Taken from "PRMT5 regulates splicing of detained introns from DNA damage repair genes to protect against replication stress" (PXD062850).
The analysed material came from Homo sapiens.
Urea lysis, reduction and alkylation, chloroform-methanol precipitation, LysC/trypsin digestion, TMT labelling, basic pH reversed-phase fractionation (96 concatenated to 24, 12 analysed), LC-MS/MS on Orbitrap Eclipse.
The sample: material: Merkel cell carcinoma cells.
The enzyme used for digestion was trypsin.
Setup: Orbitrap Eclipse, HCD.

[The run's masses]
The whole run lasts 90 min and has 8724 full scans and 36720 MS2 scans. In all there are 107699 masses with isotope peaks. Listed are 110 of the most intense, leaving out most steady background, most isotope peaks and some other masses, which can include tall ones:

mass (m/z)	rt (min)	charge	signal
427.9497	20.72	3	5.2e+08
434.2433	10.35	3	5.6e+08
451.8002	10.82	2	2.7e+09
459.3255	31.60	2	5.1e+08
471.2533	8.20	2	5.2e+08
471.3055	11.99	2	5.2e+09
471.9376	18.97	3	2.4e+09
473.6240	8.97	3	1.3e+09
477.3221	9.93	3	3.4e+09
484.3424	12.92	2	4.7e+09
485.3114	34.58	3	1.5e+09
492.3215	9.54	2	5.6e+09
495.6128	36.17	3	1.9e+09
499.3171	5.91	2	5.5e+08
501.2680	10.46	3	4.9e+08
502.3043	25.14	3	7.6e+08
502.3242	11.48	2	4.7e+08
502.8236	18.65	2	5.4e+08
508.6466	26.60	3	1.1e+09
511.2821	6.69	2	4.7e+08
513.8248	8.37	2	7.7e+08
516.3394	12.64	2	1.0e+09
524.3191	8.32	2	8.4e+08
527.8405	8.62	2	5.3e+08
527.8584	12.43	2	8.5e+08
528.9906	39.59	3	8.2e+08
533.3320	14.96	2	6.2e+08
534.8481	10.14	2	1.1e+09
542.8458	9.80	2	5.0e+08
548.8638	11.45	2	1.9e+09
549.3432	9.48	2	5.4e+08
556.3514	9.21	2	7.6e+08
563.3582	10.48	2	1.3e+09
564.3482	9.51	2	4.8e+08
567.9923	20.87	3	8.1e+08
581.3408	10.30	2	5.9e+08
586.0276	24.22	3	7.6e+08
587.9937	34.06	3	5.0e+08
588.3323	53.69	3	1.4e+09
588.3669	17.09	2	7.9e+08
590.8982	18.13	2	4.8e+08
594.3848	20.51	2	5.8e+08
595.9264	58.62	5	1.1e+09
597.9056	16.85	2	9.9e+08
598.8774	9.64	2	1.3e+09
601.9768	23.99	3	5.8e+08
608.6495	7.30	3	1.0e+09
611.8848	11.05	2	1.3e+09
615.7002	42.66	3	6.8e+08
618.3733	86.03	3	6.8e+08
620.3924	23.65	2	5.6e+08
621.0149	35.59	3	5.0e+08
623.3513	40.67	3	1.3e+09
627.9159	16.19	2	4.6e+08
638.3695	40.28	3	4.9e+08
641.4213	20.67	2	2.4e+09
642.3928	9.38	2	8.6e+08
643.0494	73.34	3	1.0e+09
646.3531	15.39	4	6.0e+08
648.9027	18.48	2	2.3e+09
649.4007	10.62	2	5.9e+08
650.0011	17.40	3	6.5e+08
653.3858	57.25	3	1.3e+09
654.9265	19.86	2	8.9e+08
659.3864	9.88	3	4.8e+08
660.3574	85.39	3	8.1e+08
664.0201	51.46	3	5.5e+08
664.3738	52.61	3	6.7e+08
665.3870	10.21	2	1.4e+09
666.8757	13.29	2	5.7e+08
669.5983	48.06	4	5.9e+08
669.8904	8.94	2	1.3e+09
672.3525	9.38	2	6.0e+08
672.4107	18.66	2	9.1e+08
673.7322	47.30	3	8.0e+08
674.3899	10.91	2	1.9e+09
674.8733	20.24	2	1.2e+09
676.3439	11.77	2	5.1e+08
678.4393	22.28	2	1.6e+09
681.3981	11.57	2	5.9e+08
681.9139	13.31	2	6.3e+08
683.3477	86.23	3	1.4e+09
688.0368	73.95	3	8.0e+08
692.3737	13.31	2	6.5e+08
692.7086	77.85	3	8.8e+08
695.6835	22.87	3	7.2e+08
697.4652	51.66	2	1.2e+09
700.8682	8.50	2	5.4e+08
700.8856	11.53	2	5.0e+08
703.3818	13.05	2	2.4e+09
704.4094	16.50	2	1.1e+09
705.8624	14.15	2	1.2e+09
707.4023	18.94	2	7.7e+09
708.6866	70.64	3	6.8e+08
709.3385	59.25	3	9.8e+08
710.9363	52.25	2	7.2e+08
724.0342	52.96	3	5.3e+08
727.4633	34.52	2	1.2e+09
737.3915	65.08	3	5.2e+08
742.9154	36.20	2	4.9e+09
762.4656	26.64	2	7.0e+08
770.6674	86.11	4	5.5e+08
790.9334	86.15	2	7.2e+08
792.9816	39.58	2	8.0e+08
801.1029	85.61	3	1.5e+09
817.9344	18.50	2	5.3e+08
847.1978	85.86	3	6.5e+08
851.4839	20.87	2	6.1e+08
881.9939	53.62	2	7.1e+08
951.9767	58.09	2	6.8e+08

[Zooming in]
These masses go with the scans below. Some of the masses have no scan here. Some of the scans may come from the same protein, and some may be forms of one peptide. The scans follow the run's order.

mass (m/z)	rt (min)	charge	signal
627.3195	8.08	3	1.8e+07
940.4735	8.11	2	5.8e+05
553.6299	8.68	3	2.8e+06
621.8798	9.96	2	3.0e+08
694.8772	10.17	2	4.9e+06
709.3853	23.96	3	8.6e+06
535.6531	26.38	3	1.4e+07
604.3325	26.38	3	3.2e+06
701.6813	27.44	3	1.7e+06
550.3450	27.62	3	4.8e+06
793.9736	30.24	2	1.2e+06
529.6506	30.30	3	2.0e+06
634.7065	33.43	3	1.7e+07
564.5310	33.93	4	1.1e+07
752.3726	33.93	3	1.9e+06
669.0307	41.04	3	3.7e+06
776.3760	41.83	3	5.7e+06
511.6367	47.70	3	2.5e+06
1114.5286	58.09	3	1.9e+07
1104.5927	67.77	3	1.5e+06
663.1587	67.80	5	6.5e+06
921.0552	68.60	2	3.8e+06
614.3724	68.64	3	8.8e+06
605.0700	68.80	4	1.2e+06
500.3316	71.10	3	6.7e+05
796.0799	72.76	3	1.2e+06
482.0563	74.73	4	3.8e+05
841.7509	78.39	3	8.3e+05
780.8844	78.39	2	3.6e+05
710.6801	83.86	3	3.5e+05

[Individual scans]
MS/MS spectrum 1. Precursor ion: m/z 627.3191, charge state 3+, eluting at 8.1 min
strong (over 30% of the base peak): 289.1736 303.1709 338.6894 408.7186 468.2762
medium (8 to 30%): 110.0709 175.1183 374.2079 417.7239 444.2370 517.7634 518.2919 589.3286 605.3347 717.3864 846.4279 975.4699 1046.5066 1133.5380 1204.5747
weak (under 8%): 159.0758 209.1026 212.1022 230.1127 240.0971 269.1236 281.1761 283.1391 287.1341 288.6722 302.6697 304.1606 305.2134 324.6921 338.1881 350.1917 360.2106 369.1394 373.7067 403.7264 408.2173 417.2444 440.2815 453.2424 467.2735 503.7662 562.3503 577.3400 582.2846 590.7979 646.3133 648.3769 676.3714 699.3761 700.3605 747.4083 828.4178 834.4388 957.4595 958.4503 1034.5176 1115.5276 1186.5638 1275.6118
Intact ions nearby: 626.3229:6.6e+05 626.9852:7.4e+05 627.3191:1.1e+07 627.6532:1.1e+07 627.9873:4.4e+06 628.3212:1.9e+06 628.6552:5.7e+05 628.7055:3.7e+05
ID: [+304.2071]-YHAASAEEQATIER, probability 99%
Interpreted peaks: 175.1183 (y1) | 304.1606 (y2) | 417.2444 (y3) | 518.2919 (y4) | 589.3286 (y5) | 717.3864 (y6) | 846.4279 (y7) | 975.4699 (y8) | 1046.5066 (y9) | 1133.5380 (y10) | 1204.5747 (y11) | 1275.6118 (y12) | 468.2762 (b1) | 605.3347 (b2) | 303.1709 (b2²⁺) | 676.3714 (b3) | 338.6894 (b3²⁺) | 747.4083 (b4) | 374.2079 (b4²⁺) | 834.4388 (b5) | 417.7239 (b5²⁺) | 453.2424 (b6²⁺) | 1034.5176 (b7) | 517.7634 (b7²⁺) | 582.2846 (b8²⁺) | 646.3133 (b9²⁺) | 287.1341 (y2-NH3) | 699.3761 (y6-H2O) | 700.3605 (y6-NH3) | 350.1917 (y6-H2O²⁺) | 828.4178 (y7-H2O) | 957.4595 (y8-H2O) | 958.4503 (y8-NH3) | 1115.5276 (y10-H2O) | 1186.5638 (y11-H2O) | 408.7186 (b5-H2O²⁺) | 444.2370 (b6-H2O²⁺) | 440.2815 (a1) | 577.3400 (a2) | 648.3769 (a3) | 159.0758 (internal AS) | 209.1026 (internal HA) | 212.1022 (internal AAS-H2O) | 230.1127 (internal AAS) | 110.0709 (Imm-H) | 305.2134 (whole tag)

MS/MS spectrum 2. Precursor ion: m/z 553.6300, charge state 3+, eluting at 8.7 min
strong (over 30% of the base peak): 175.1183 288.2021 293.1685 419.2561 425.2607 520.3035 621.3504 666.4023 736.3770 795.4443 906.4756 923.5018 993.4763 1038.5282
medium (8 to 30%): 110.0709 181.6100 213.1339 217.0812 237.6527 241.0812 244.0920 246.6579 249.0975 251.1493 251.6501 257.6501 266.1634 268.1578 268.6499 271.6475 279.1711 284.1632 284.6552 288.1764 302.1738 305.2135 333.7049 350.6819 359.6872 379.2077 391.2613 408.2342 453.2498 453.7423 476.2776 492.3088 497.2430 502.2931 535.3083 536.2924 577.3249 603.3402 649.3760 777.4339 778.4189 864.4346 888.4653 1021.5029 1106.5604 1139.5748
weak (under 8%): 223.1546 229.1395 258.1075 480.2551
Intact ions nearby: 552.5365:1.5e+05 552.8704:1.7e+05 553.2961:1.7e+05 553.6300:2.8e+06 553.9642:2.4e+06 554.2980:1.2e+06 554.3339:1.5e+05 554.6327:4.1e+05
ID: [+304.2071]-NTTDQELQHIR, probability 99%
Interpreted peaks: 175.1183 (y1) | 288.2021 (y2) | 425.2607 (y3) | 213.1339 (y3²⁺) | 666.4023 (y5) | 333.7049 (y5²⁺) | 795.4443 (y6) | 923.5018 (y7) | 1038.5282 (y8) | 1139.5748 (y9) | 419.2561 (b1) | 520.3035 (b2) | 621.3504 (b3) | 736.3770 (b4) | 864.4346 (b5) | 993.4763 (b6) | 1106.5604 (b7) | 408.2342 (y3-NH3) | 535.3083 (y4-H2O) | 536.2924 (y4-NH3) | 268.6499 (y4-NH3²⁺) | 649.3760 (y5-NH3) | 777.4339 (y6-H2O) | 778.4189 (y6-NH3) | 906.4756 (y7-NH3) | 453.2498 (y7-H2O²⁺) | 453.7423 (y7-NH3²⁺) | 1021.5029 (y8-NH3) | 502.2931 (b2-H2O) | 603.3402 (b3-H2O) | 391.2613 (a1) | 492.3088 (a2) | 217.0812 (internal TD) | 223.1546 (internal HI-CO) | 244.0920 (internal DQ) | 251.1493 (internal HI) | 258.1075 (internal QE) | 379.2077 (internal LQH) | 110.0709 (Imm-H) | 305.2135 (whole tag)

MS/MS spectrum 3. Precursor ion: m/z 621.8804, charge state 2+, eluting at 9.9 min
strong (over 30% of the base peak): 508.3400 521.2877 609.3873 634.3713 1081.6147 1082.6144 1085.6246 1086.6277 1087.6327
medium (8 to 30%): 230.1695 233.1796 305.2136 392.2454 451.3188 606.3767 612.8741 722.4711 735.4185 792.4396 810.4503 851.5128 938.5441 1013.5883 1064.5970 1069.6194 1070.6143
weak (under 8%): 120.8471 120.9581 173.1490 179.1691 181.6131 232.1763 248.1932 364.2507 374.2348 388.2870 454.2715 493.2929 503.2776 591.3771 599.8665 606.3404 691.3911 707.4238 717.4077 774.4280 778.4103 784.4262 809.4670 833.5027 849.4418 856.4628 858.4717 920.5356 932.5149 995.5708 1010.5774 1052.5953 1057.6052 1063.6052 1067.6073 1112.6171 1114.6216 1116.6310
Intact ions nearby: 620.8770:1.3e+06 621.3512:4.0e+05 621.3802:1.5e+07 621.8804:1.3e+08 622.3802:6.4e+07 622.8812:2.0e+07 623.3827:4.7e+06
ID: none found

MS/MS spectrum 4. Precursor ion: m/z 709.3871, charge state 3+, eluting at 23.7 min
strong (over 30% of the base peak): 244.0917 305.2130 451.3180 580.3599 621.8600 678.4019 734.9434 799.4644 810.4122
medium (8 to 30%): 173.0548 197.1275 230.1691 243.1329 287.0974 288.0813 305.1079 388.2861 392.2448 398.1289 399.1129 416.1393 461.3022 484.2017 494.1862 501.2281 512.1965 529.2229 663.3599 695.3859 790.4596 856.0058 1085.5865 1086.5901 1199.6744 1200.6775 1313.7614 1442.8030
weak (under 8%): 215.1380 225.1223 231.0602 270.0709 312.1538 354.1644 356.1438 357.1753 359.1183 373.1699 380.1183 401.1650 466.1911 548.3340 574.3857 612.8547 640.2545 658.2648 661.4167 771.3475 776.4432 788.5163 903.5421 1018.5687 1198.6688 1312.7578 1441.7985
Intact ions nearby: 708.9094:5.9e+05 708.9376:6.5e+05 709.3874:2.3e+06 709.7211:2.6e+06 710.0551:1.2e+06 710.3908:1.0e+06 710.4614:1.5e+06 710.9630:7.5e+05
ID: GDDQLELIK[+304.2071]DDEK[+304.2071], probability 99%
Interpreted peaks: 451.3180 (y1) | 580.3599 (y2) | 695.3859 (y3) | 810.4122 (y4) | 621.8600 (y5²⁺) | 678.4019 (y6²⁺) | 734.9434 (y7²⁺) | 799.4644 (y8²⁺) | 856.0058 (y9²⁺) | 173.0548 (b2) | 288.0813 (b3) | 416.1393 (b4) | 529.2229 (b5) | 658.2648 (b6) | 771.3475 (b7) | 612.8547 (y5-H2O²⁺) | 790.4596 (y8-H2O²⁺) | 270.0709 (b3-H2O) | 398.1289 (b4-H2O) | 399.1129 (b4-NH3) | 512.1965 (b5-NH3) | 640.2545 (b6-H2O) | 501.2281 (a5) | 215.1380 (internal LE-CO) | 225.1223 (internal LE-H2O) | 231.0602 (internal DD) | 243.1329 (internal LE) | 244.0917 (internal DQ) | 357.1753 (internal DQL) | 359.1183 (internal DDQ) | 548.3340 (internal K[+304.2071]D) | 661.4167 (internal IK[+304.2071]D) | 663.3599 (internal K[+304.2071]DD) | 776.4432 (internal IK[+304.2071]DD) | 788.5163 (internal ELIK[+304.2071]) | 305.2130 (whole tag)

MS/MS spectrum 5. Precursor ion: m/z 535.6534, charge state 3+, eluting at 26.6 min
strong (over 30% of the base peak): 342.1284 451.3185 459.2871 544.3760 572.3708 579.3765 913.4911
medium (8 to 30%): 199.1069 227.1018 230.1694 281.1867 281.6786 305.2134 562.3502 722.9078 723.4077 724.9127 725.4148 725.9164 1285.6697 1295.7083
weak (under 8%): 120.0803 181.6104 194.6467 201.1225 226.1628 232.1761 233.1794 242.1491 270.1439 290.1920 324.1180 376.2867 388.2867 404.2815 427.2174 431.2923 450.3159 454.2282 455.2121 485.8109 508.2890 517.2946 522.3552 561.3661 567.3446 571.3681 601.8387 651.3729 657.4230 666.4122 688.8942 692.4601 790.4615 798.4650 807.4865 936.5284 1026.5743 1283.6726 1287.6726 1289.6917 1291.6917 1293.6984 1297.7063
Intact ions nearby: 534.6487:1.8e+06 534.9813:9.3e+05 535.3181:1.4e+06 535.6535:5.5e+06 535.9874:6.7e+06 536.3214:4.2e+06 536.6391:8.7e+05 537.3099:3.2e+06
ID: [+304.2071]-PGLPEDLQK[+304.2071], probability 90%
Interpreted peaks: 451.3185 (y1) | 226.1628 (y1²⁺) | 579.3765 (y2) | 290.1920 (y2²⁺) | 692.4601 (y3) | 807.4865 (y4) | 936.5284 (y5) | 517.2946 (y6²⁺) | 459.2871 (b2) | 572.3708 (b3) | 798.4650 (b5) | 913.4911 (b6) | 1026.5743 (b7) | 561.3661 (y2-H2O) | 562.3502 (y2-NH3) | 281.6786 (y2-NH3²⁺) | 790.4615 (y4-NH3) | 508.2890 (y6-H2O²⁺) | 431.2923 (a2) | 544.3760 (a3) | 199.1069 (internal PE-CO) | 227.1018 (internal PE) | 242.1491 (internal LQ) | 324.1180 (internal PED-H2O) | 342.1284 (internal PED) | 455.2121 (internal LPED) | 305.2134 (whole tag)

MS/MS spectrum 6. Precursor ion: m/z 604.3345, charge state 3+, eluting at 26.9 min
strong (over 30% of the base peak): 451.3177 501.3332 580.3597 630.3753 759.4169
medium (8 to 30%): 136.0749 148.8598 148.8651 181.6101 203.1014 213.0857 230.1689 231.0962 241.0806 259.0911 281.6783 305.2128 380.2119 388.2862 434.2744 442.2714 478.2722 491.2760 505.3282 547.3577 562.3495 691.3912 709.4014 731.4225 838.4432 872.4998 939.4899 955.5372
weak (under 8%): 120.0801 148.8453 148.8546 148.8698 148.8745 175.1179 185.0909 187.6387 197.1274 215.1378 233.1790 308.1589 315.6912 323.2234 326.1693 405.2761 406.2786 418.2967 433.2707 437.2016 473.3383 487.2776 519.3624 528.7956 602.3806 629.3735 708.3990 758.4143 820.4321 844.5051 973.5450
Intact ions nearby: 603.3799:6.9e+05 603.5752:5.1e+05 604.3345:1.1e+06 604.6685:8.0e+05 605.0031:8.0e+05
ID: [+304.2071]-PVEELTEEEK[+304.2071], probability 99%
Interpreted peaks: 451.3177 (y1) | 580.3597 (y2) | 709.4014 (y3) | 838.4432 (y4) | 939.4899 (y5) | 501.3332 (b2) | 630.3753 (b3) | 759.4169 (b4) | 872.4998 (b5) | 973.5450 (b6) | 562.3495 (y2-H2O) | 281.6783 (y2-H2O²⁺) | 691.3912 (y3-H2O) | 820.4321 (y4-H2O) | 955.5372 (b6-H2O) | 473.3383 (a2) | 602.3806 (a3) | 731.4225 (a4) | 844.5051 (a5) | 197.1274 (internal LT-H2O) | 203.1014 (internal TE-CO) | 213.0857 (internal TE-H2O) | 215.1378 (internal LT) | 231.0962 (internal TE) | 241.0806 (internal EE-H2O) | 259.0911 (internal EE) | 305.2128 (whole tag)

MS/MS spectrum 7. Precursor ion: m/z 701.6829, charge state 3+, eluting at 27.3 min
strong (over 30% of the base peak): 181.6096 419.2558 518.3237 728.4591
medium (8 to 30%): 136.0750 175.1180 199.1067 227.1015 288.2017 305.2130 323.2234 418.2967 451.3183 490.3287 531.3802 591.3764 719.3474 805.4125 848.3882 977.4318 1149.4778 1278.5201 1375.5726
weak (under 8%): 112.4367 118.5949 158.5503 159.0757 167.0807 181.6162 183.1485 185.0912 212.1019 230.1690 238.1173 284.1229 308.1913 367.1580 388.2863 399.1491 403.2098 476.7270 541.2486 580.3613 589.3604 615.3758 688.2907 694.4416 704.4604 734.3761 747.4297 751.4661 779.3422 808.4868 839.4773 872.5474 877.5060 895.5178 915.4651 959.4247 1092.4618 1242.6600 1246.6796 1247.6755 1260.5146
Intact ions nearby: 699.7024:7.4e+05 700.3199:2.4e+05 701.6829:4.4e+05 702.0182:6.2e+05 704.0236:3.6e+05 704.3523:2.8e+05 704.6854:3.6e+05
ID: [+304.2071]-NVPIPEGDEEGNMELR, probability 99%
Interpreted peaks: 175.1180 (y1) | 288.2017 (y2) | 719.3474 (y6) | 848.3882 (y7) | 977.4318 (y8) | 1092.4618 (y9) | 1149.4778 (y10) | 1278.5201 (y11) | 1375.5726 (y12) | 688.2907 (y12²⁺) | 419.2558 (b1) | 518.3237 (b2) | 615.3758 (b3) | 728.4591 (b4) | 959.4247 (y8-H2O) | 1260.5146 (y11-H2O) | 808.4868 (b5-NH3) | 490.3287 (a2) | 199.1067 (internal PE-CO) | 227.1015 (internal PE) | 284.1229 (internal PEG) | 399.1491 (internal PEGD) | 305.2130 (whole tag)

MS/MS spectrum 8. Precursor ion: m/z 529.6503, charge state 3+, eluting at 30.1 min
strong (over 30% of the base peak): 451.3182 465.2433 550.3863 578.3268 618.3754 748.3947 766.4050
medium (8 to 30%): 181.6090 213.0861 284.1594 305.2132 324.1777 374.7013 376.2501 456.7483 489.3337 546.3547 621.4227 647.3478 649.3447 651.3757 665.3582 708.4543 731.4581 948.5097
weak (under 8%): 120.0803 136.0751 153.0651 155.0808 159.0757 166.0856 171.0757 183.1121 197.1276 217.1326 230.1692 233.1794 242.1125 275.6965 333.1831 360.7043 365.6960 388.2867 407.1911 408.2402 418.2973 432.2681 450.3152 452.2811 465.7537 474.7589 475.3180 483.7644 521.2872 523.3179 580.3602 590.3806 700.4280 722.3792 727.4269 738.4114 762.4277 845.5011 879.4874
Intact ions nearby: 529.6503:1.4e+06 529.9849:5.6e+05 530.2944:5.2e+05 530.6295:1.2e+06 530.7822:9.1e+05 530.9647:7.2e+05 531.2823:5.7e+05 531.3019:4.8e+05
ID: [+304.2071]-C[+57.0215]LSTLSAVK[+304.2071], probability 99%
Interpreted peaks: 451.3182 (y1) | 550.3863 (y2) | 275.6965 (y2²⁺) | 621.4227 (y3) | 708.4543 (y4) | 465.2433 (b1) | 578.3268 (b2) | 665.3582 (b3) | 766.4050 (b4) | 879.4874 (b5) | 647.3478 (b3-H2O) | 748.3947 (b4-H2O) | 948.5097 (b6-H2O) | 738.4114 (a4) | 159.0757 (internal SA) | 305.2132 (whole tag)

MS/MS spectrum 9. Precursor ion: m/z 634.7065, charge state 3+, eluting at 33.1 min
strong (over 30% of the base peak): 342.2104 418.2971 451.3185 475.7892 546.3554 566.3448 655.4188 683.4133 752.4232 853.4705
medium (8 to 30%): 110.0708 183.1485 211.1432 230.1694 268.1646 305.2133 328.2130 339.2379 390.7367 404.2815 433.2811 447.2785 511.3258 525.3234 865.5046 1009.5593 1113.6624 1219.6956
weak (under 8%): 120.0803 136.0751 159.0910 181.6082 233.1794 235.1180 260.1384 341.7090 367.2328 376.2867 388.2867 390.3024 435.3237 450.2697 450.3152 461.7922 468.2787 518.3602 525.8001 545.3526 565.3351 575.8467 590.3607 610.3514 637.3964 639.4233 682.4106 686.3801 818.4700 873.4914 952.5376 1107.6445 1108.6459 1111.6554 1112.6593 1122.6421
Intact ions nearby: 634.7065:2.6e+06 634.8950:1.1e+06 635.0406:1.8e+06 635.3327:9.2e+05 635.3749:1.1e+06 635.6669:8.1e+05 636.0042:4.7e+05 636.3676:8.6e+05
ID: [+304.2071]-LQHPLGVTWDK[+304.2071], probability 99%
Interpreted peaks: 451.3185 (y1) | 566.3448 (y2) | 752.4232 (y3) | 853.4705 (y4) | 952.5376 (y5) | 1009.5593 (y6) | 1122.6421 (y7) | 1219.6956 (y8) | 610.3514 (y8²⁺) | 418.2971 (b1) | 546.3554 (b2) | 683.4133 (b3) | 342.2104 (b3²⁺) | 390.7367 (b4²⁺) | 447.2785 (b5²⁺) | 475.7892 (b6²⁺) | 525.3234 (b7²⁺) | 575.8467 (b8²⁺) | 390.3024 (a1) | 518.3602 (a2) | 655.4188 (a3) | 183.1485 (internal PL-CO) | 211.1432 (internal PL) | 235.1180 (internal HP) | 268.1646 (internal PLG) | 367.2328 (internal PLGV) | 468.2787 (internal PLGVT) | 110.0708 (Imm-H) | 159.0910 (Imm-W) | 305.2133 (whole tag)

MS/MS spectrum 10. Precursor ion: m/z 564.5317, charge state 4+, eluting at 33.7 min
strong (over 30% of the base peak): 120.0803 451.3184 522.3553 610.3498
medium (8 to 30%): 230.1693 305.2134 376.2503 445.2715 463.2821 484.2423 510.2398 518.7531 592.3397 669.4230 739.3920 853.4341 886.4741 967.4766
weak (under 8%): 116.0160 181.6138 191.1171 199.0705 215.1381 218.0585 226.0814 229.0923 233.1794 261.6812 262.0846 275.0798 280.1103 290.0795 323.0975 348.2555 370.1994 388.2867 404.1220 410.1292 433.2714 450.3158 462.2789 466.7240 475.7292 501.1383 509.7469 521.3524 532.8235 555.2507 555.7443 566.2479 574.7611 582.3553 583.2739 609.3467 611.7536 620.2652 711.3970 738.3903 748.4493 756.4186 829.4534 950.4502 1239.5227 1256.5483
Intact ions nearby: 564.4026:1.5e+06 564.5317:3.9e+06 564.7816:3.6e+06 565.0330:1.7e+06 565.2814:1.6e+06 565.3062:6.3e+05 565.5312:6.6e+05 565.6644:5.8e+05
ID: [+304.2071]-ASFENNC[+57.0215]EIGC[+57.0215]FAK[+304.2071], probability 99%
Interpreted peaks: 451.3184 (y1) | 522.3553 (y2) | 261.6812 (y2²⁺) | 669.4230 (y3) | 829.4534 (y4) | 886.4741 (y5) | 376.2503 (b1) | 463.2821 (b2) | 610.3498 (b3) | 739.3920 (b4) | 853.4341 (b5) | 967.4766 (b6) | 1256.5483 (b8) | 445.2715 (b2-H2O) | 592.3397 (b3-H2O) | 950.4502 (b6-NH3) | 1239.5227 (b8-NH3) | 348.2555 (a1) | 582.3553 (a3) | 711.3970 (a4) | 218.0585 (internal GC[+57.0215]) | 229.0923 (internal NN) | 262.0846 (internal C[+57.0215]E-CO) | 275.0798 (internal NC[+57.0215]) | 290.0795 (internal C[+57.0215]E) | 404.1220 (internal NC[+57.0215]E) | 120.0803 (Imm-F) | 305.2134 (whole tag)

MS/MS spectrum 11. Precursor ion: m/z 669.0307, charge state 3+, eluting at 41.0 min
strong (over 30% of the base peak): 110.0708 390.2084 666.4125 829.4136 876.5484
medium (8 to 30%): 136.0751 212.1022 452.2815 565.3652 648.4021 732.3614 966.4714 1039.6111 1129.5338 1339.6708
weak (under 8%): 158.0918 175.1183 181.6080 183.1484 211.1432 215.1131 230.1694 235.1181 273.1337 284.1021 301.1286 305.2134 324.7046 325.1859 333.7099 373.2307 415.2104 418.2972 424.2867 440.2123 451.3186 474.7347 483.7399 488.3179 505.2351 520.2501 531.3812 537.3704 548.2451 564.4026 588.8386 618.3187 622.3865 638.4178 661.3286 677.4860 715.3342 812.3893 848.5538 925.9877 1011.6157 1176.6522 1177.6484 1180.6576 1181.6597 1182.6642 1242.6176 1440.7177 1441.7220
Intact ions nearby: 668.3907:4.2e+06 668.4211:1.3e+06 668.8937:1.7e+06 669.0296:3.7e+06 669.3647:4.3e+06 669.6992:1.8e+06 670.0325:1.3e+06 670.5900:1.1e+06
ID: [+304.2071]-FLTPIYHPNIDSAGR, probability 99%
Interpreted peaks: 175.1183 (y1) | 390.2084 (y4) | 505.2351 (y5) | 618.3187 (y6) | 732.3614 (y7) | 829.4136 (y8) | 415.2104 (y8²⁺) | 966.4714 (y9) | 483.7399 (y9²⁺) | 1129.5338 (y10) | 1242.6176 (y11) | 1339.6708 (y12) | 1440.7177 (y13) | 452.2815 (b1) | 565.3652 (b2) | 666.4125 (b3) | 876.5484 (b5) | 1039.6111 (b6) | 588.8386 (b7²⁺) | 158.0918 (y1-NH3) | 215.1131 (y2-NH3) | 715.3342 (y7-NH3) | 812.3893 (y8-NH3) | 474.7347 (y9-H2O²⁺) | 661.3286 (y12-H2O²⁺) | 648.4021 (b3-H2O) | 424.2867 (a1) | 537.3704 (a2) | 638.4178 (a3) | 848.5538 (a5) | 1011.6157 (a6) | 183.1484 (internal PI-CO) | 211.1432 (internal PI) | 212.1022 (internal PN) | 235.1181 (internal HP) | 273.1337 (internal YH-CO) | 301.1286 (internal YH) | 325.1859 (internal PNI) | 440.2123 (internal PNID) | 110.0708 (Imm-H) | 136.0751 (Imm-Y) | 305.2134 (whole tag) | 1441.7220 (y13 isotope)

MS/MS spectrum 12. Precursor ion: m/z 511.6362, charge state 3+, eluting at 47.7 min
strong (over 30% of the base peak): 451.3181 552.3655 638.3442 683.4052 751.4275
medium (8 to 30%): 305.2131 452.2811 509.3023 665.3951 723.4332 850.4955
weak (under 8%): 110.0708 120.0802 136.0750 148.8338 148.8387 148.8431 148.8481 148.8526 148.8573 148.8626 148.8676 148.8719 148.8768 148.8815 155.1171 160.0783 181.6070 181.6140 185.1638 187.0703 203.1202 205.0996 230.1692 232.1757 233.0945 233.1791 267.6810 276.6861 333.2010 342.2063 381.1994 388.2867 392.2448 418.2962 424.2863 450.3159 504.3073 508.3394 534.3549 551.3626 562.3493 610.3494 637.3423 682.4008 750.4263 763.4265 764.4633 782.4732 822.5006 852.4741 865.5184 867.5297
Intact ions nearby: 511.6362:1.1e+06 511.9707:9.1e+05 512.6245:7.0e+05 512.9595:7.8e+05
ID: [+304.2071]-FGELVMTK[+304.2071], probability 99%
Interpreted peaks: 451.3181 (y1) | 552.3655 (y2) | 276.6861 (y2²⁺) | 683.4052 (y3) | 342.2063 (y3²⁺) | 782.4732 (y4) | 452.2811 (b1) | 509.3023 (b2) | 638.3442 (b3) | 751.4275 (b4) | 850.4955 (b5) | 534.3549 (y2-H2O) | 267.6810 (y2-H2O²⁺) | 665.3951 (y3-H2O) | 333.2010 (y3-H2O²⁺) | 764.4633 (y4-H2O) | 424.2863 (a1) | 610.3494 (a3) | 723.4332 (a4) | 822.5006 (a5) | 187.0703 (internal GE) | 205.0996 (internal MT-CO) | 233.0945 (internal MT) | 120.0802 (Imm-F) | 305.2131 (whole tag)

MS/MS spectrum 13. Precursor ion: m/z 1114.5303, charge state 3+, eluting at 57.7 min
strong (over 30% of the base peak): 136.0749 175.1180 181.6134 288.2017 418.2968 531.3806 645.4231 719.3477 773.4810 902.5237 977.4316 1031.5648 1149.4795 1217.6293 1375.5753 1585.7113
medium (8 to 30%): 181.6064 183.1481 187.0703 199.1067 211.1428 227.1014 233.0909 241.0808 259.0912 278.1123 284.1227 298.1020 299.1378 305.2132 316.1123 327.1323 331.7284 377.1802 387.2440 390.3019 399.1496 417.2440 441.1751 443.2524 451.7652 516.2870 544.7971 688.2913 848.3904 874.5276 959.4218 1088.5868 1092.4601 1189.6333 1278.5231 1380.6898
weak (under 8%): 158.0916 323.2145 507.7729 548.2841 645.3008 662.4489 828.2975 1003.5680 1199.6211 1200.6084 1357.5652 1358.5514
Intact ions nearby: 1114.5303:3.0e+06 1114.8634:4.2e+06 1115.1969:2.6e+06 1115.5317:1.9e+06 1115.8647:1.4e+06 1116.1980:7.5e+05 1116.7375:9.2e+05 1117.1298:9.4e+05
Relative to scan 7, this peptide measures about 1238.54 Da heavier. The peaks in common include that scan's y6, y7, y8, y9, y10, y11, y12 and y12²⁺.
ID: [+304.2071]-LLNQEEGEYYNVPIPEGDEEGNMELR, probability 99%
Interpreted peaks: 175.1180 (y1) | 288.2017 (y2) | 417.2440 (y3) | 548.2841 (y4) | 719.3477 (y6) | 848.3904 (y7) | 977.4316 (y8) | 1092.4601 (y9) | 1149.4795 (y10) | 1278.5231 (y11) | 1375.5753 (y12) | 688.2913 (y12²⁺) | 1585.7113 (y14) | 418.2968 (b1) | 531.3806 (b2) | 645.4231 (b3) | 773.4810 (b4) | 902.5237 (b5) | 1031.5648 (b6) | 1088.5868 (b7) | 1217.6293 (b8) | 1380.6898 (b9) | 158.0916 (y1-NH3) | 645.3008 (y5-NH3) | 959.4218 (y8-H2O) | 1357.5652 (y12-H2O) | 1358.5514 (y12-NH3) | 1199.6211 (b8-H2O) | 1200.6084 (b8-NH3) | 390.3019 (a1) | 874.5276 (a5) | 1003.5680 (a6) | 1189.6333 (a8) | 183.1481 (internal PI-CO) | 187.0703 (internal EG) | 199.1067 (internal PE-CO) | 211.1428 (internal PI) | 227.1014 (internal PE) | 241.0808 (internal EE-H2O) | 259.0912 (internal EE) | 278.1123 (internal YN) | 284.1227 (internal PEG) | 298.1020 (internal EEG-H2O) | 299.1378 (internal YY-CO) | 316.1123 (internal EEG) | 327.1323 (internal YY) | 377.1802 (internal YNV) | 399.1496 (internal PEGD) | 441.1751 (internal YYN) | 136.0749 (Imm-Y) | 305.2132 (whole tag)

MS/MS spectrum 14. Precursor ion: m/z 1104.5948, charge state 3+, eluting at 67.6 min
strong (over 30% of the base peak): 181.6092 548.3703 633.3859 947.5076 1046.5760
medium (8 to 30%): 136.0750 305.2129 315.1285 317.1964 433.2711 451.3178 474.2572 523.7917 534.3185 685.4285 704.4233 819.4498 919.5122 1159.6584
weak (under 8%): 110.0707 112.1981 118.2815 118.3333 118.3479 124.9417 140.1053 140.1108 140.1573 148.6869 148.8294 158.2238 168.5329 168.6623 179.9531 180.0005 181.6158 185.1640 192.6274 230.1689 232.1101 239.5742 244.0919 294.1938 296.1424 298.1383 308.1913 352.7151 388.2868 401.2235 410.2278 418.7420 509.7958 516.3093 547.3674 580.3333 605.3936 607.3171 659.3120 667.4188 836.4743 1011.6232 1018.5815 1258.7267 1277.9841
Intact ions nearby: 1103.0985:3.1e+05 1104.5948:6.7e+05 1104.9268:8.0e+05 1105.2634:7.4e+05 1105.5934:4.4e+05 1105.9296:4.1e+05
ID: [+304.2071]-QTVADQVLVGSYC[+57.0215]VFSNQGGLVHPK[+304.2071], probability 99%
Interpreted peaks: 451.3178 (y1) | 548.3703 (y2) | 685.4285 (y3) | 1011.6232 (y7) | 433.2711 (b1) | 534.3185 (b2) | 633.3859 (b3) | 704.4233 (b4) | 819.4498 (b5) | 947.5076 (b6) | 1046.5760 (b7) | 1159.6584 (b8) | 1258.7267 (b9) | 667.4188 (y3-H2O) | 516.3093 (b2-H2O) | 605.3936 (a3) | 919.5122 (a6) | 1018.5815 (a7) | 244.0919 (internal DQ) | 315.1285 (internal ADQ) | 110.0707 (Imm-H) | 136.0750 (Imm-Y) | 305.2129 (whole tag)

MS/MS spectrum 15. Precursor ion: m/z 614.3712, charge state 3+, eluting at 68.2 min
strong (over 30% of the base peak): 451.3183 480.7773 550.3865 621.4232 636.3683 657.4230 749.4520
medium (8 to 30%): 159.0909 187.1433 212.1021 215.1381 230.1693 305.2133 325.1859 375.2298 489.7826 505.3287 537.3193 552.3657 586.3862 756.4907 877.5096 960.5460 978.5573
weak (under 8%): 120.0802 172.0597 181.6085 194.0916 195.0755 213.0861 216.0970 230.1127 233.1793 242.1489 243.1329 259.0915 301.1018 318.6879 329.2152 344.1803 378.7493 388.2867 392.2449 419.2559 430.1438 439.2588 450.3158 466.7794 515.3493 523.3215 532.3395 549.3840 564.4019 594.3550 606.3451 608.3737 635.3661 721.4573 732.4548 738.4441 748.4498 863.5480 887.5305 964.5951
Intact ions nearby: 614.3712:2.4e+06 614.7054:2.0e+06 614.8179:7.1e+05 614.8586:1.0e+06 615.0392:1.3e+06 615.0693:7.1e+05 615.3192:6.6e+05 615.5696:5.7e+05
ID: [+304.2071]-SLMIQTLEAVK[+304.2071], probability 99%
Interpreted peaks: 451.3183 (y1) | 550.3865 (y2) | 621.4232 (y3) | 863.5480 (y5) | 964.5951 (y6) | 392.2449 (b1) | 505.3287 (b2) | 636.3683 (b3) | 749.4520 (b4) | 877.5096 (b5) | 978.5573 (b6) | 732.4548 (y4-H2O) | 960.5460 (b6-H2O) | 721.4573 (a4) | 608.3737 (precursor-H2O³⁺) | 187.1433 (internal TL-CO) | 212.1021 (internal QT-H2O) | 215.1381 (internal TL) | 230.1127 (internal QT) | 242.1489 (internal IQ) | 243.1329 (internal LE) | 344.1803 (internal TLE) | 305.2133 (whole tag)

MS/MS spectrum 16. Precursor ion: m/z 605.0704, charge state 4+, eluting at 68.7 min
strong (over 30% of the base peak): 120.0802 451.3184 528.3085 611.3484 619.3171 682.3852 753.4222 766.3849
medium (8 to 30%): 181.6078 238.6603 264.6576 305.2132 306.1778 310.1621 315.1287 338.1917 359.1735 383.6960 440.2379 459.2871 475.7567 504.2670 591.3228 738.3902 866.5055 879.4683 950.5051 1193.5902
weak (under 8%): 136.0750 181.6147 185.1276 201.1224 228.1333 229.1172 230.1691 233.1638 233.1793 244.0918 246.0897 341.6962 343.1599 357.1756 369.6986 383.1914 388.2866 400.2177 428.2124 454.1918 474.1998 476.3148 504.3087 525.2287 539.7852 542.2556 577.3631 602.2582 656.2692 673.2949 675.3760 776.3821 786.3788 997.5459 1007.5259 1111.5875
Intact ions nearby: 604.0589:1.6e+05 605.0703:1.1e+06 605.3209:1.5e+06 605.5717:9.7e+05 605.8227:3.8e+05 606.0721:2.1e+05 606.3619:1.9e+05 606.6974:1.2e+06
ID: [+304.2071]-PGC[+57.0215]FIAGADINMLAAC[+57.0215]K[+304.2071], probability 99%
Interpreted peaks: 451.3184 (y1) | 611.3484 (y2) | 306.1778 (y2²⁺) | 682.3852 (y3) | 341.6962 (y3²⁺) | 753.4222 (y4) | 866.5055 (y5) | 997.5459 (y6) | 1111.5875 (y7) | 459.2871 (b2) | 619.3171 (b3) | 766.3849 (b4) | 879.4683 (b5) | 950.5051 (b6) | 1007.5259 (b7) | 1193.5902 (b9) | 591.3228 (a3) | 738.3902 (a4) | 185.1276 (internal IA) | 201.1224 (internal DI-CO) | 228.1333 (internal IN) | 229.1172 (internal DI) | 244.0918 (internal GAD) | 246.0897 (internal NM) | 315.1287 (internal AGAD) | 343.1599 (internal DIN) | 357.1756 (internal GADI) | 359.1735 (internal INM) | 474.1998 (internal DINM) | 120.0802 (Imm-F) | 305.2132 (whole tag)

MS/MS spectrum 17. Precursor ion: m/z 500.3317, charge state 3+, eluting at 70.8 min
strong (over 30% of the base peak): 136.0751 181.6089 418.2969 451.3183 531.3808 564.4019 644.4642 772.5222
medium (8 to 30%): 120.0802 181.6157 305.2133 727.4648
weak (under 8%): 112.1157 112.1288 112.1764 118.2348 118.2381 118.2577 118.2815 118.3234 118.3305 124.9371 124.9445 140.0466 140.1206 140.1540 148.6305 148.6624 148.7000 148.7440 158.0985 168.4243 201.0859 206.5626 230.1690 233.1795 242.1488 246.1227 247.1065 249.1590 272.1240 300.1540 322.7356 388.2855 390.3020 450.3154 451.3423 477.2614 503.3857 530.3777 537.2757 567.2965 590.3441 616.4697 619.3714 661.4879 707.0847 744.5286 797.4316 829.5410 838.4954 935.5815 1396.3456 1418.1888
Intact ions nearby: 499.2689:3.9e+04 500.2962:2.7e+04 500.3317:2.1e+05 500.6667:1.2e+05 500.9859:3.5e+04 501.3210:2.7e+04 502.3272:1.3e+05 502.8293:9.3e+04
ID: [+304.2071]-ILLQYLK[+304.2071], probability 65%; alternatively [+304.2071]-LLLQYLK[+304.2071], probability 30%
These differ only by I and L, which have the same mass.
Interpreted peaks under the best match: 451.3183 (y1) | 564.4019 (y2) | 727.4648 (y3) | 418.2969 (b1) | 531.3808 (b2) | 644.4642 (b3) | 772.5222 (b4) | 935.5815 (b5) | 838.4954 (y4-NH3) | 390.3020 (a1) | 503.3857 (a2) | 616.4697 (a3) | 744.5286 (a4) | 242.1488 (internal LQ) | 136.0751 (Imm-Y) | 305.2133 (whole tag)

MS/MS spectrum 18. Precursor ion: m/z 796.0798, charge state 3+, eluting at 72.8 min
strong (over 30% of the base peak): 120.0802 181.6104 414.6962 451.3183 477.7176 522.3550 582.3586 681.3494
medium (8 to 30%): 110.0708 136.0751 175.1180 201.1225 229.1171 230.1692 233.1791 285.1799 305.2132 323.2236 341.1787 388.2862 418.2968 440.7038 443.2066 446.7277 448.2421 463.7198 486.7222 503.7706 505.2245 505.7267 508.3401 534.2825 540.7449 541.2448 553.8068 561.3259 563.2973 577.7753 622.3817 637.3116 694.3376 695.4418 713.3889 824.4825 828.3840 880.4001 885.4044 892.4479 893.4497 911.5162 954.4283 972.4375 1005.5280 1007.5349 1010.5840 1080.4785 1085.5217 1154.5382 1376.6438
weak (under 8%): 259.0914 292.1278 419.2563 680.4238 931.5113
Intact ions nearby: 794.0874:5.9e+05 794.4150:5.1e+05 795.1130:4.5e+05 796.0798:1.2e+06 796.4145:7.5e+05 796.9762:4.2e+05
ID: [+304.2071]-NDFM[+15.9949]GSLSFGVSELMK[+304.2071], probability 99%
Interpreted peaks: 451.3183 (y1) | 582.3586 (y2) | 695.4418 (y3) | 824.4825 (y4) | 911.5162 (y5) | 1010.5840 (y6) | 419.2563 (b1) | 534.2825 (b2) | 681.3494 (b3) | 828.3840 (b4) | 885.4044 (b5) | 972.4375 (b6) | 1085.5217 (b7) | 1376.6438 (b10) | 954.4283 (b6-H2O) | 1154.5382 (b8-H2O) | 292.1278 (internal SFG) | 120.0802 (Imm-F) | 305.2132 (whole tag)

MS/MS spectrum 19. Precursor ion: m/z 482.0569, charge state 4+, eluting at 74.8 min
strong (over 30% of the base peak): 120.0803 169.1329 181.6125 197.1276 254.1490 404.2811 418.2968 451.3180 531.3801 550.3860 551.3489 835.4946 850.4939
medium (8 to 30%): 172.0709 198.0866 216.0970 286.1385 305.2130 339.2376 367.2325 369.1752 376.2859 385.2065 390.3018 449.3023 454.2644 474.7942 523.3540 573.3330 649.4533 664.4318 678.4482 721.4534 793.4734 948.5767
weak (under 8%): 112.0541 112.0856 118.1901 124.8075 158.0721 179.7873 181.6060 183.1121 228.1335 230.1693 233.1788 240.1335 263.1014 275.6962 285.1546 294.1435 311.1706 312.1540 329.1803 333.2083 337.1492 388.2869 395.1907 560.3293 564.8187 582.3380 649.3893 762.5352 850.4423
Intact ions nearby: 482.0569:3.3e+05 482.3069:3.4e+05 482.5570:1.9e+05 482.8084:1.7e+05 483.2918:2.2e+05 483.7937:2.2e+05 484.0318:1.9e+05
ID: [+304.2071]-VFIGNLNTLVVK[+304.2071], probability 99%
Interpreted peaks: 451.3180 (y1) | 550.3860 (y2) | 275.6962 (y2²⁺) | 649.4533 (y3) | 762.5352 (y4) | 404.2811 (b1) | 551.3489 (b2) | 664.4318 (b3) | 721.4534 (b4) | 835.4946 (b5) | 948.5767 (b6) | 376.2859 (a1) | 523.3540 (a2) | 172.0709 (internal GN) | 198.0866 (internal NT-H2O) | 216.0970 (internal NT) | 228.1335 (internal NL) | 285.1546 (internal IGN) | 311.1706 (internal LNT-H2O) | 329.1803 (internal LNT) | 120.0803 (Imm-F) | 305.2130 (whole tag)

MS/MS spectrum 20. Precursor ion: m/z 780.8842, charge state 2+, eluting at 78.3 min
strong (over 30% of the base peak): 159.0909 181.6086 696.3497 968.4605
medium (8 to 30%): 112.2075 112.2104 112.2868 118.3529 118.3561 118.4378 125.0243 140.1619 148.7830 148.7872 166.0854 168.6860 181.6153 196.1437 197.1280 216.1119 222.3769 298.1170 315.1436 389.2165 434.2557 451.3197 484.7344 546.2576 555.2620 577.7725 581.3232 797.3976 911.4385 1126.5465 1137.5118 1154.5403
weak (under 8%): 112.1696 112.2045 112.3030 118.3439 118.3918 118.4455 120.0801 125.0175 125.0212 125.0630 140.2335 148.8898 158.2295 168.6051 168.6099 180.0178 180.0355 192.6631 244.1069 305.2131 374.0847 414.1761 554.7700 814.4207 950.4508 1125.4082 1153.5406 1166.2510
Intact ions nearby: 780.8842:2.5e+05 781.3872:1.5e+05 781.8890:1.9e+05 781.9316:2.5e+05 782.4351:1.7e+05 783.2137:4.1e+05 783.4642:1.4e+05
ID: [+304.2071]-EFDTNGWQLF, probability 99%
Interpreted peaks: 166.0854 (y1) | 434.2557 (b1) | 581.3232 (b2) | 696.3497 (b3) | 797.3976 (b4) | 911.4385 (b5) | 968.4605 (b6) | 1154.5403 (b7) | 389.2165 (y3-H2O) | 950.4508 (b6-H2O) | 1137.5118 (b7-NH3) | 1126.5465 (a7) | 216.1119 (internal GW-CO) | 244.1069 (internal GW) | 315.1436 (internal WQ) | 120.0801 (Imm-F) | 159.0909 (Imm-W) | 305.2131 (whole tag)

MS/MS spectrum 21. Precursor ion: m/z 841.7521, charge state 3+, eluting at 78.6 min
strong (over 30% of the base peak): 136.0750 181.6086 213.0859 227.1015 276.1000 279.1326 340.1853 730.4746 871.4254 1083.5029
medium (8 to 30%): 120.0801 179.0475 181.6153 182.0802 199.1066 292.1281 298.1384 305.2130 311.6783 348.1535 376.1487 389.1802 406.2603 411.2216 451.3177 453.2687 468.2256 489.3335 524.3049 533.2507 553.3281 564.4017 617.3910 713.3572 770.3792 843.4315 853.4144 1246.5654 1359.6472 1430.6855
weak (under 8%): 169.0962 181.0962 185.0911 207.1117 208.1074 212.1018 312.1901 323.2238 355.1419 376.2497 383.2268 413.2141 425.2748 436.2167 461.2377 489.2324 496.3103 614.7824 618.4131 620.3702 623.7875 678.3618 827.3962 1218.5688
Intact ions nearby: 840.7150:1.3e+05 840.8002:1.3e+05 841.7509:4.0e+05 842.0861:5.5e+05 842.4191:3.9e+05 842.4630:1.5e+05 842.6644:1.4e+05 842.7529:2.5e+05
ID: [+304.2071]-TFC[+57.0215]GTPDYIAPEIIAYQPY, probability 99%
Interpreted peaks: 182.0802 (y1) | 279.1326 (y2) | 406.2603 (b1) | 553.3281 (b2) | 713.3572 (b3) | 770.3792 (b4) | 871.4254 (b5) | 1083.5029 (b7) | 1246.5654 (b8) | 1359.6472 (b9) | 1430.6855 (b10) | 389.1802 (y3-H2O) | 853.4144 (b5-H2O) | 843.4315 (a5) | 1218.5688 (a8) | 298.1384 (internal APE) | 340.1853 (internal PEI) | 376.1487 (internal PDY) | 411.2216 (internal IAPE) | 453.2687 (internal PEII) | 489.2324 (internal PDYI) | 524.3049 (internal PEIIA) | 120.0801 (Imm-F) | 136.0750 (Imm-Y) | 305.2130 (whole tag)

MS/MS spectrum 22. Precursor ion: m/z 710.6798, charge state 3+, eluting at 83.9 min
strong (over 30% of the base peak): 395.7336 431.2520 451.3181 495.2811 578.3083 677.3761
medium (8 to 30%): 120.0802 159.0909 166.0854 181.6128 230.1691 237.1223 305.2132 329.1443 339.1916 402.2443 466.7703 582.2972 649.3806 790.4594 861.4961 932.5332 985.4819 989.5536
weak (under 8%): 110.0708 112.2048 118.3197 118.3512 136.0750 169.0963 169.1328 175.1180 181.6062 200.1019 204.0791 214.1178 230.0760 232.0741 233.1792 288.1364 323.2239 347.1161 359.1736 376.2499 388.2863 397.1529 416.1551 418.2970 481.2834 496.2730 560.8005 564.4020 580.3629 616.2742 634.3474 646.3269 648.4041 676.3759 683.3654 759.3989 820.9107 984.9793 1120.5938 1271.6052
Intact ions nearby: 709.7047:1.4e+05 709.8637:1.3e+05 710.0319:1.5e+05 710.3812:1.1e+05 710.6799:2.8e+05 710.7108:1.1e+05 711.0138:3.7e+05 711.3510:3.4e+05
ID: [+304.2071]-GSEVIAAGMVVNDWC[+57.0215]AF, probability 99%
Interpreted peaks: 166.0854 (y1) | 237.1223 (y2) | 397.1529 (y3) | 578.3083 (b3) | 677.3761 (b4) | 790.4594 (b5) | 861.4961 (b6) | 932.5332 (b7) | 989.5536 (b8) | 1120.5938 (b9) | 431.2520 (b2-H2O) | 649.3806 (a4) | 200.1019 (internal AAG) | 204.0791 (internal C[+57.0215]A-CO) | 214.1178 (internal VN) | 230.0760 (internal ND) | 232.0741 (internal C[+57.0215]A) | 288.1364 (internal GMV) | 329.1443 (internal VND) | 347.1161 (internal WC[+57.0215]) | 359.1736 (internal AGMV) | 416.1551 (internal NDW) | 120.0802 (Imm-F) | 159.0909 (Imm-W) | 305.2132 (whole tag)

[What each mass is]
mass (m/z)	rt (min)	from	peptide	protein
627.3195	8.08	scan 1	[+304.2071]-YHAASAEEQATIER	MRPS7
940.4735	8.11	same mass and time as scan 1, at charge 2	[+304.2071]-YHAASAEEQATIER	MRPS7
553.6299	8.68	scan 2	[+304.2071]-NTTDQELQHIR	EIF6
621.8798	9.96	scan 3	unlabelled	-
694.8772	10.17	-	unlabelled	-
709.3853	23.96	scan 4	GDDQLELIK[+304.2071]DDEK[+304.2071]	HNRNPC (or a close relative)
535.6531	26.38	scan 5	[+304.2071]-PGLPEDLQK[+304.2071]	-
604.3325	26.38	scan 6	[+304.2071]-PVEELTEEEK[+304.2071]	MRPS7
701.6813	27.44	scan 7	[+304.2071]-NVPIPEGDEEGNMELR	PRKCA
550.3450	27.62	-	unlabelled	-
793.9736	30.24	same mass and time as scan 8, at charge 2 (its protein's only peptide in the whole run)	[+304.2071]-C[+57.0215]LSTLSAVK[+304.2071]	NRDE2 (rests on one peptide)
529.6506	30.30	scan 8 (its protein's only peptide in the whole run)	[+304.2071]-C[+57.0215]LSTLSAVK[+304.2071]	NRDE2 (rests on one peptide)
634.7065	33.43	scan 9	[+304.2071]-LQHPLGVTWDK[+304.2071]	NHLRC2
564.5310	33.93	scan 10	[+304.2071]-ASFENNC[+57.0215]EIGC[+57.0215]FAK[+304.2071]	EIF6
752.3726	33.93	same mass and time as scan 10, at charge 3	[+304.2071]-ASFENNC[+57.0215]EIGC[+57.0215]FAK[+304.2071]	EIF6
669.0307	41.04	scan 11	[+304.2071]-FLTPIYHPNIDSAGR	UBE2T
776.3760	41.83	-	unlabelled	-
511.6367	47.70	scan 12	[+304.2071]-FGELVMTK[+304.2071]	HADHA
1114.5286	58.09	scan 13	[+304.2071]-LLNQEEGEYYNVPIPEGDEEGNMELR	PRKCA
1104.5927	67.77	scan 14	[+304.2071]-QTVADQVLVGSYC[+57.0215]VFSNQGGLVHPK[+304.2071]	EIF6
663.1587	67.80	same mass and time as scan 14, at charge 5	[+304.2071]-QTVADQVLVGSYC[+57.0215]VFSNQGGLVHPK[+304.2071]	EIF6
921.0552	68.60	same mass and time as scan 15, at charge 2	[+304.2071]-SLMIQTLEAVK[+304.2071]	MRPS7
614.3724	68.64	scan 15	[+304.2071]-SLMIQTLEAVK[+304.2071]	MRPS7
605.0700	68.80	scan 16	[+304.2071]-PGC[+57.0215]FIAGADINMLAAC[+57.0215]K[+304.2071]	HADHA
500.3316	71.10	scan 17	[+304.2071]-ILLQYLK[+304.2071] (I or L uncertain)	SENP1 (or a close relative)
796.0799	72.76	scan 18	[+304.2071]-NDFM[+15.9949]GSLSFGVSELMK[+304.2071]	PRKCA
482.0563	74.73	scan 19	[+304.2071]-VFIGNLNTLVVK[+304.2071]	HNRNPC (or a close relative)
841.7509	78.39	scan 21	[+304.2071]-TFC[+57.0215]GTPDYIAPEIIAYQPY	PRKCA (or a close relative)
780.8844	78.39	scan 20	[+304.2071]-EFDTNGWQLF	SENP1
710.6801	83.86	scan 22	[+304.2071]-GSEVIAAGMVVNDWC[+57.0215]AF	EIF6

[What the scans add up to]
- Scans 1, 6 and 15: 3 peptides of Small ribosomal subunit protein uS7m (MRPS7, Q9Y2R9). These scans cover residues 54-63, 109-119 and 126-139 of its 242 residues.
- Scans 2, 10, 14 and 22: 4 peptides of Eukaryotic translation initiation factor 6 (EIF6, P56537). These scans cover residues 5-18, 75-85, 140-164 and 189-205 of its 245 residues.
- Scans 4 and 19: 2 peptides of Heterogeneous nuclear ribonucleoproteins C1/C2 (HNRNPC, P07910). These scans cover residues 18-29 and 276-288 of its 306 residues. Each could also come from a close relative.
- Scans 7, 13, 18 and 21: 4 peptides of Protein kinase C alpha type (PRKCA, P17252). These scans cover residues 253-268, 277-302 and 497-515 of its 672 residues. 1 of the peptides could also come from a close relative.
- Scans 12 and 16: 2 peptides of Trifunctional enzyme subunit alpha, mitochondrial (HADHA, P40939). These scans cover residues 95-111 and 327-334 of its 763 residues.
- Scans 17 and 20: 2 peptides of Sentrin-specific protease 1 (SENP1, Q9P0U3). These scans cover residues 562-568 and 578-587 of its 644 residues. 1 of the peptides could also come from a close relative.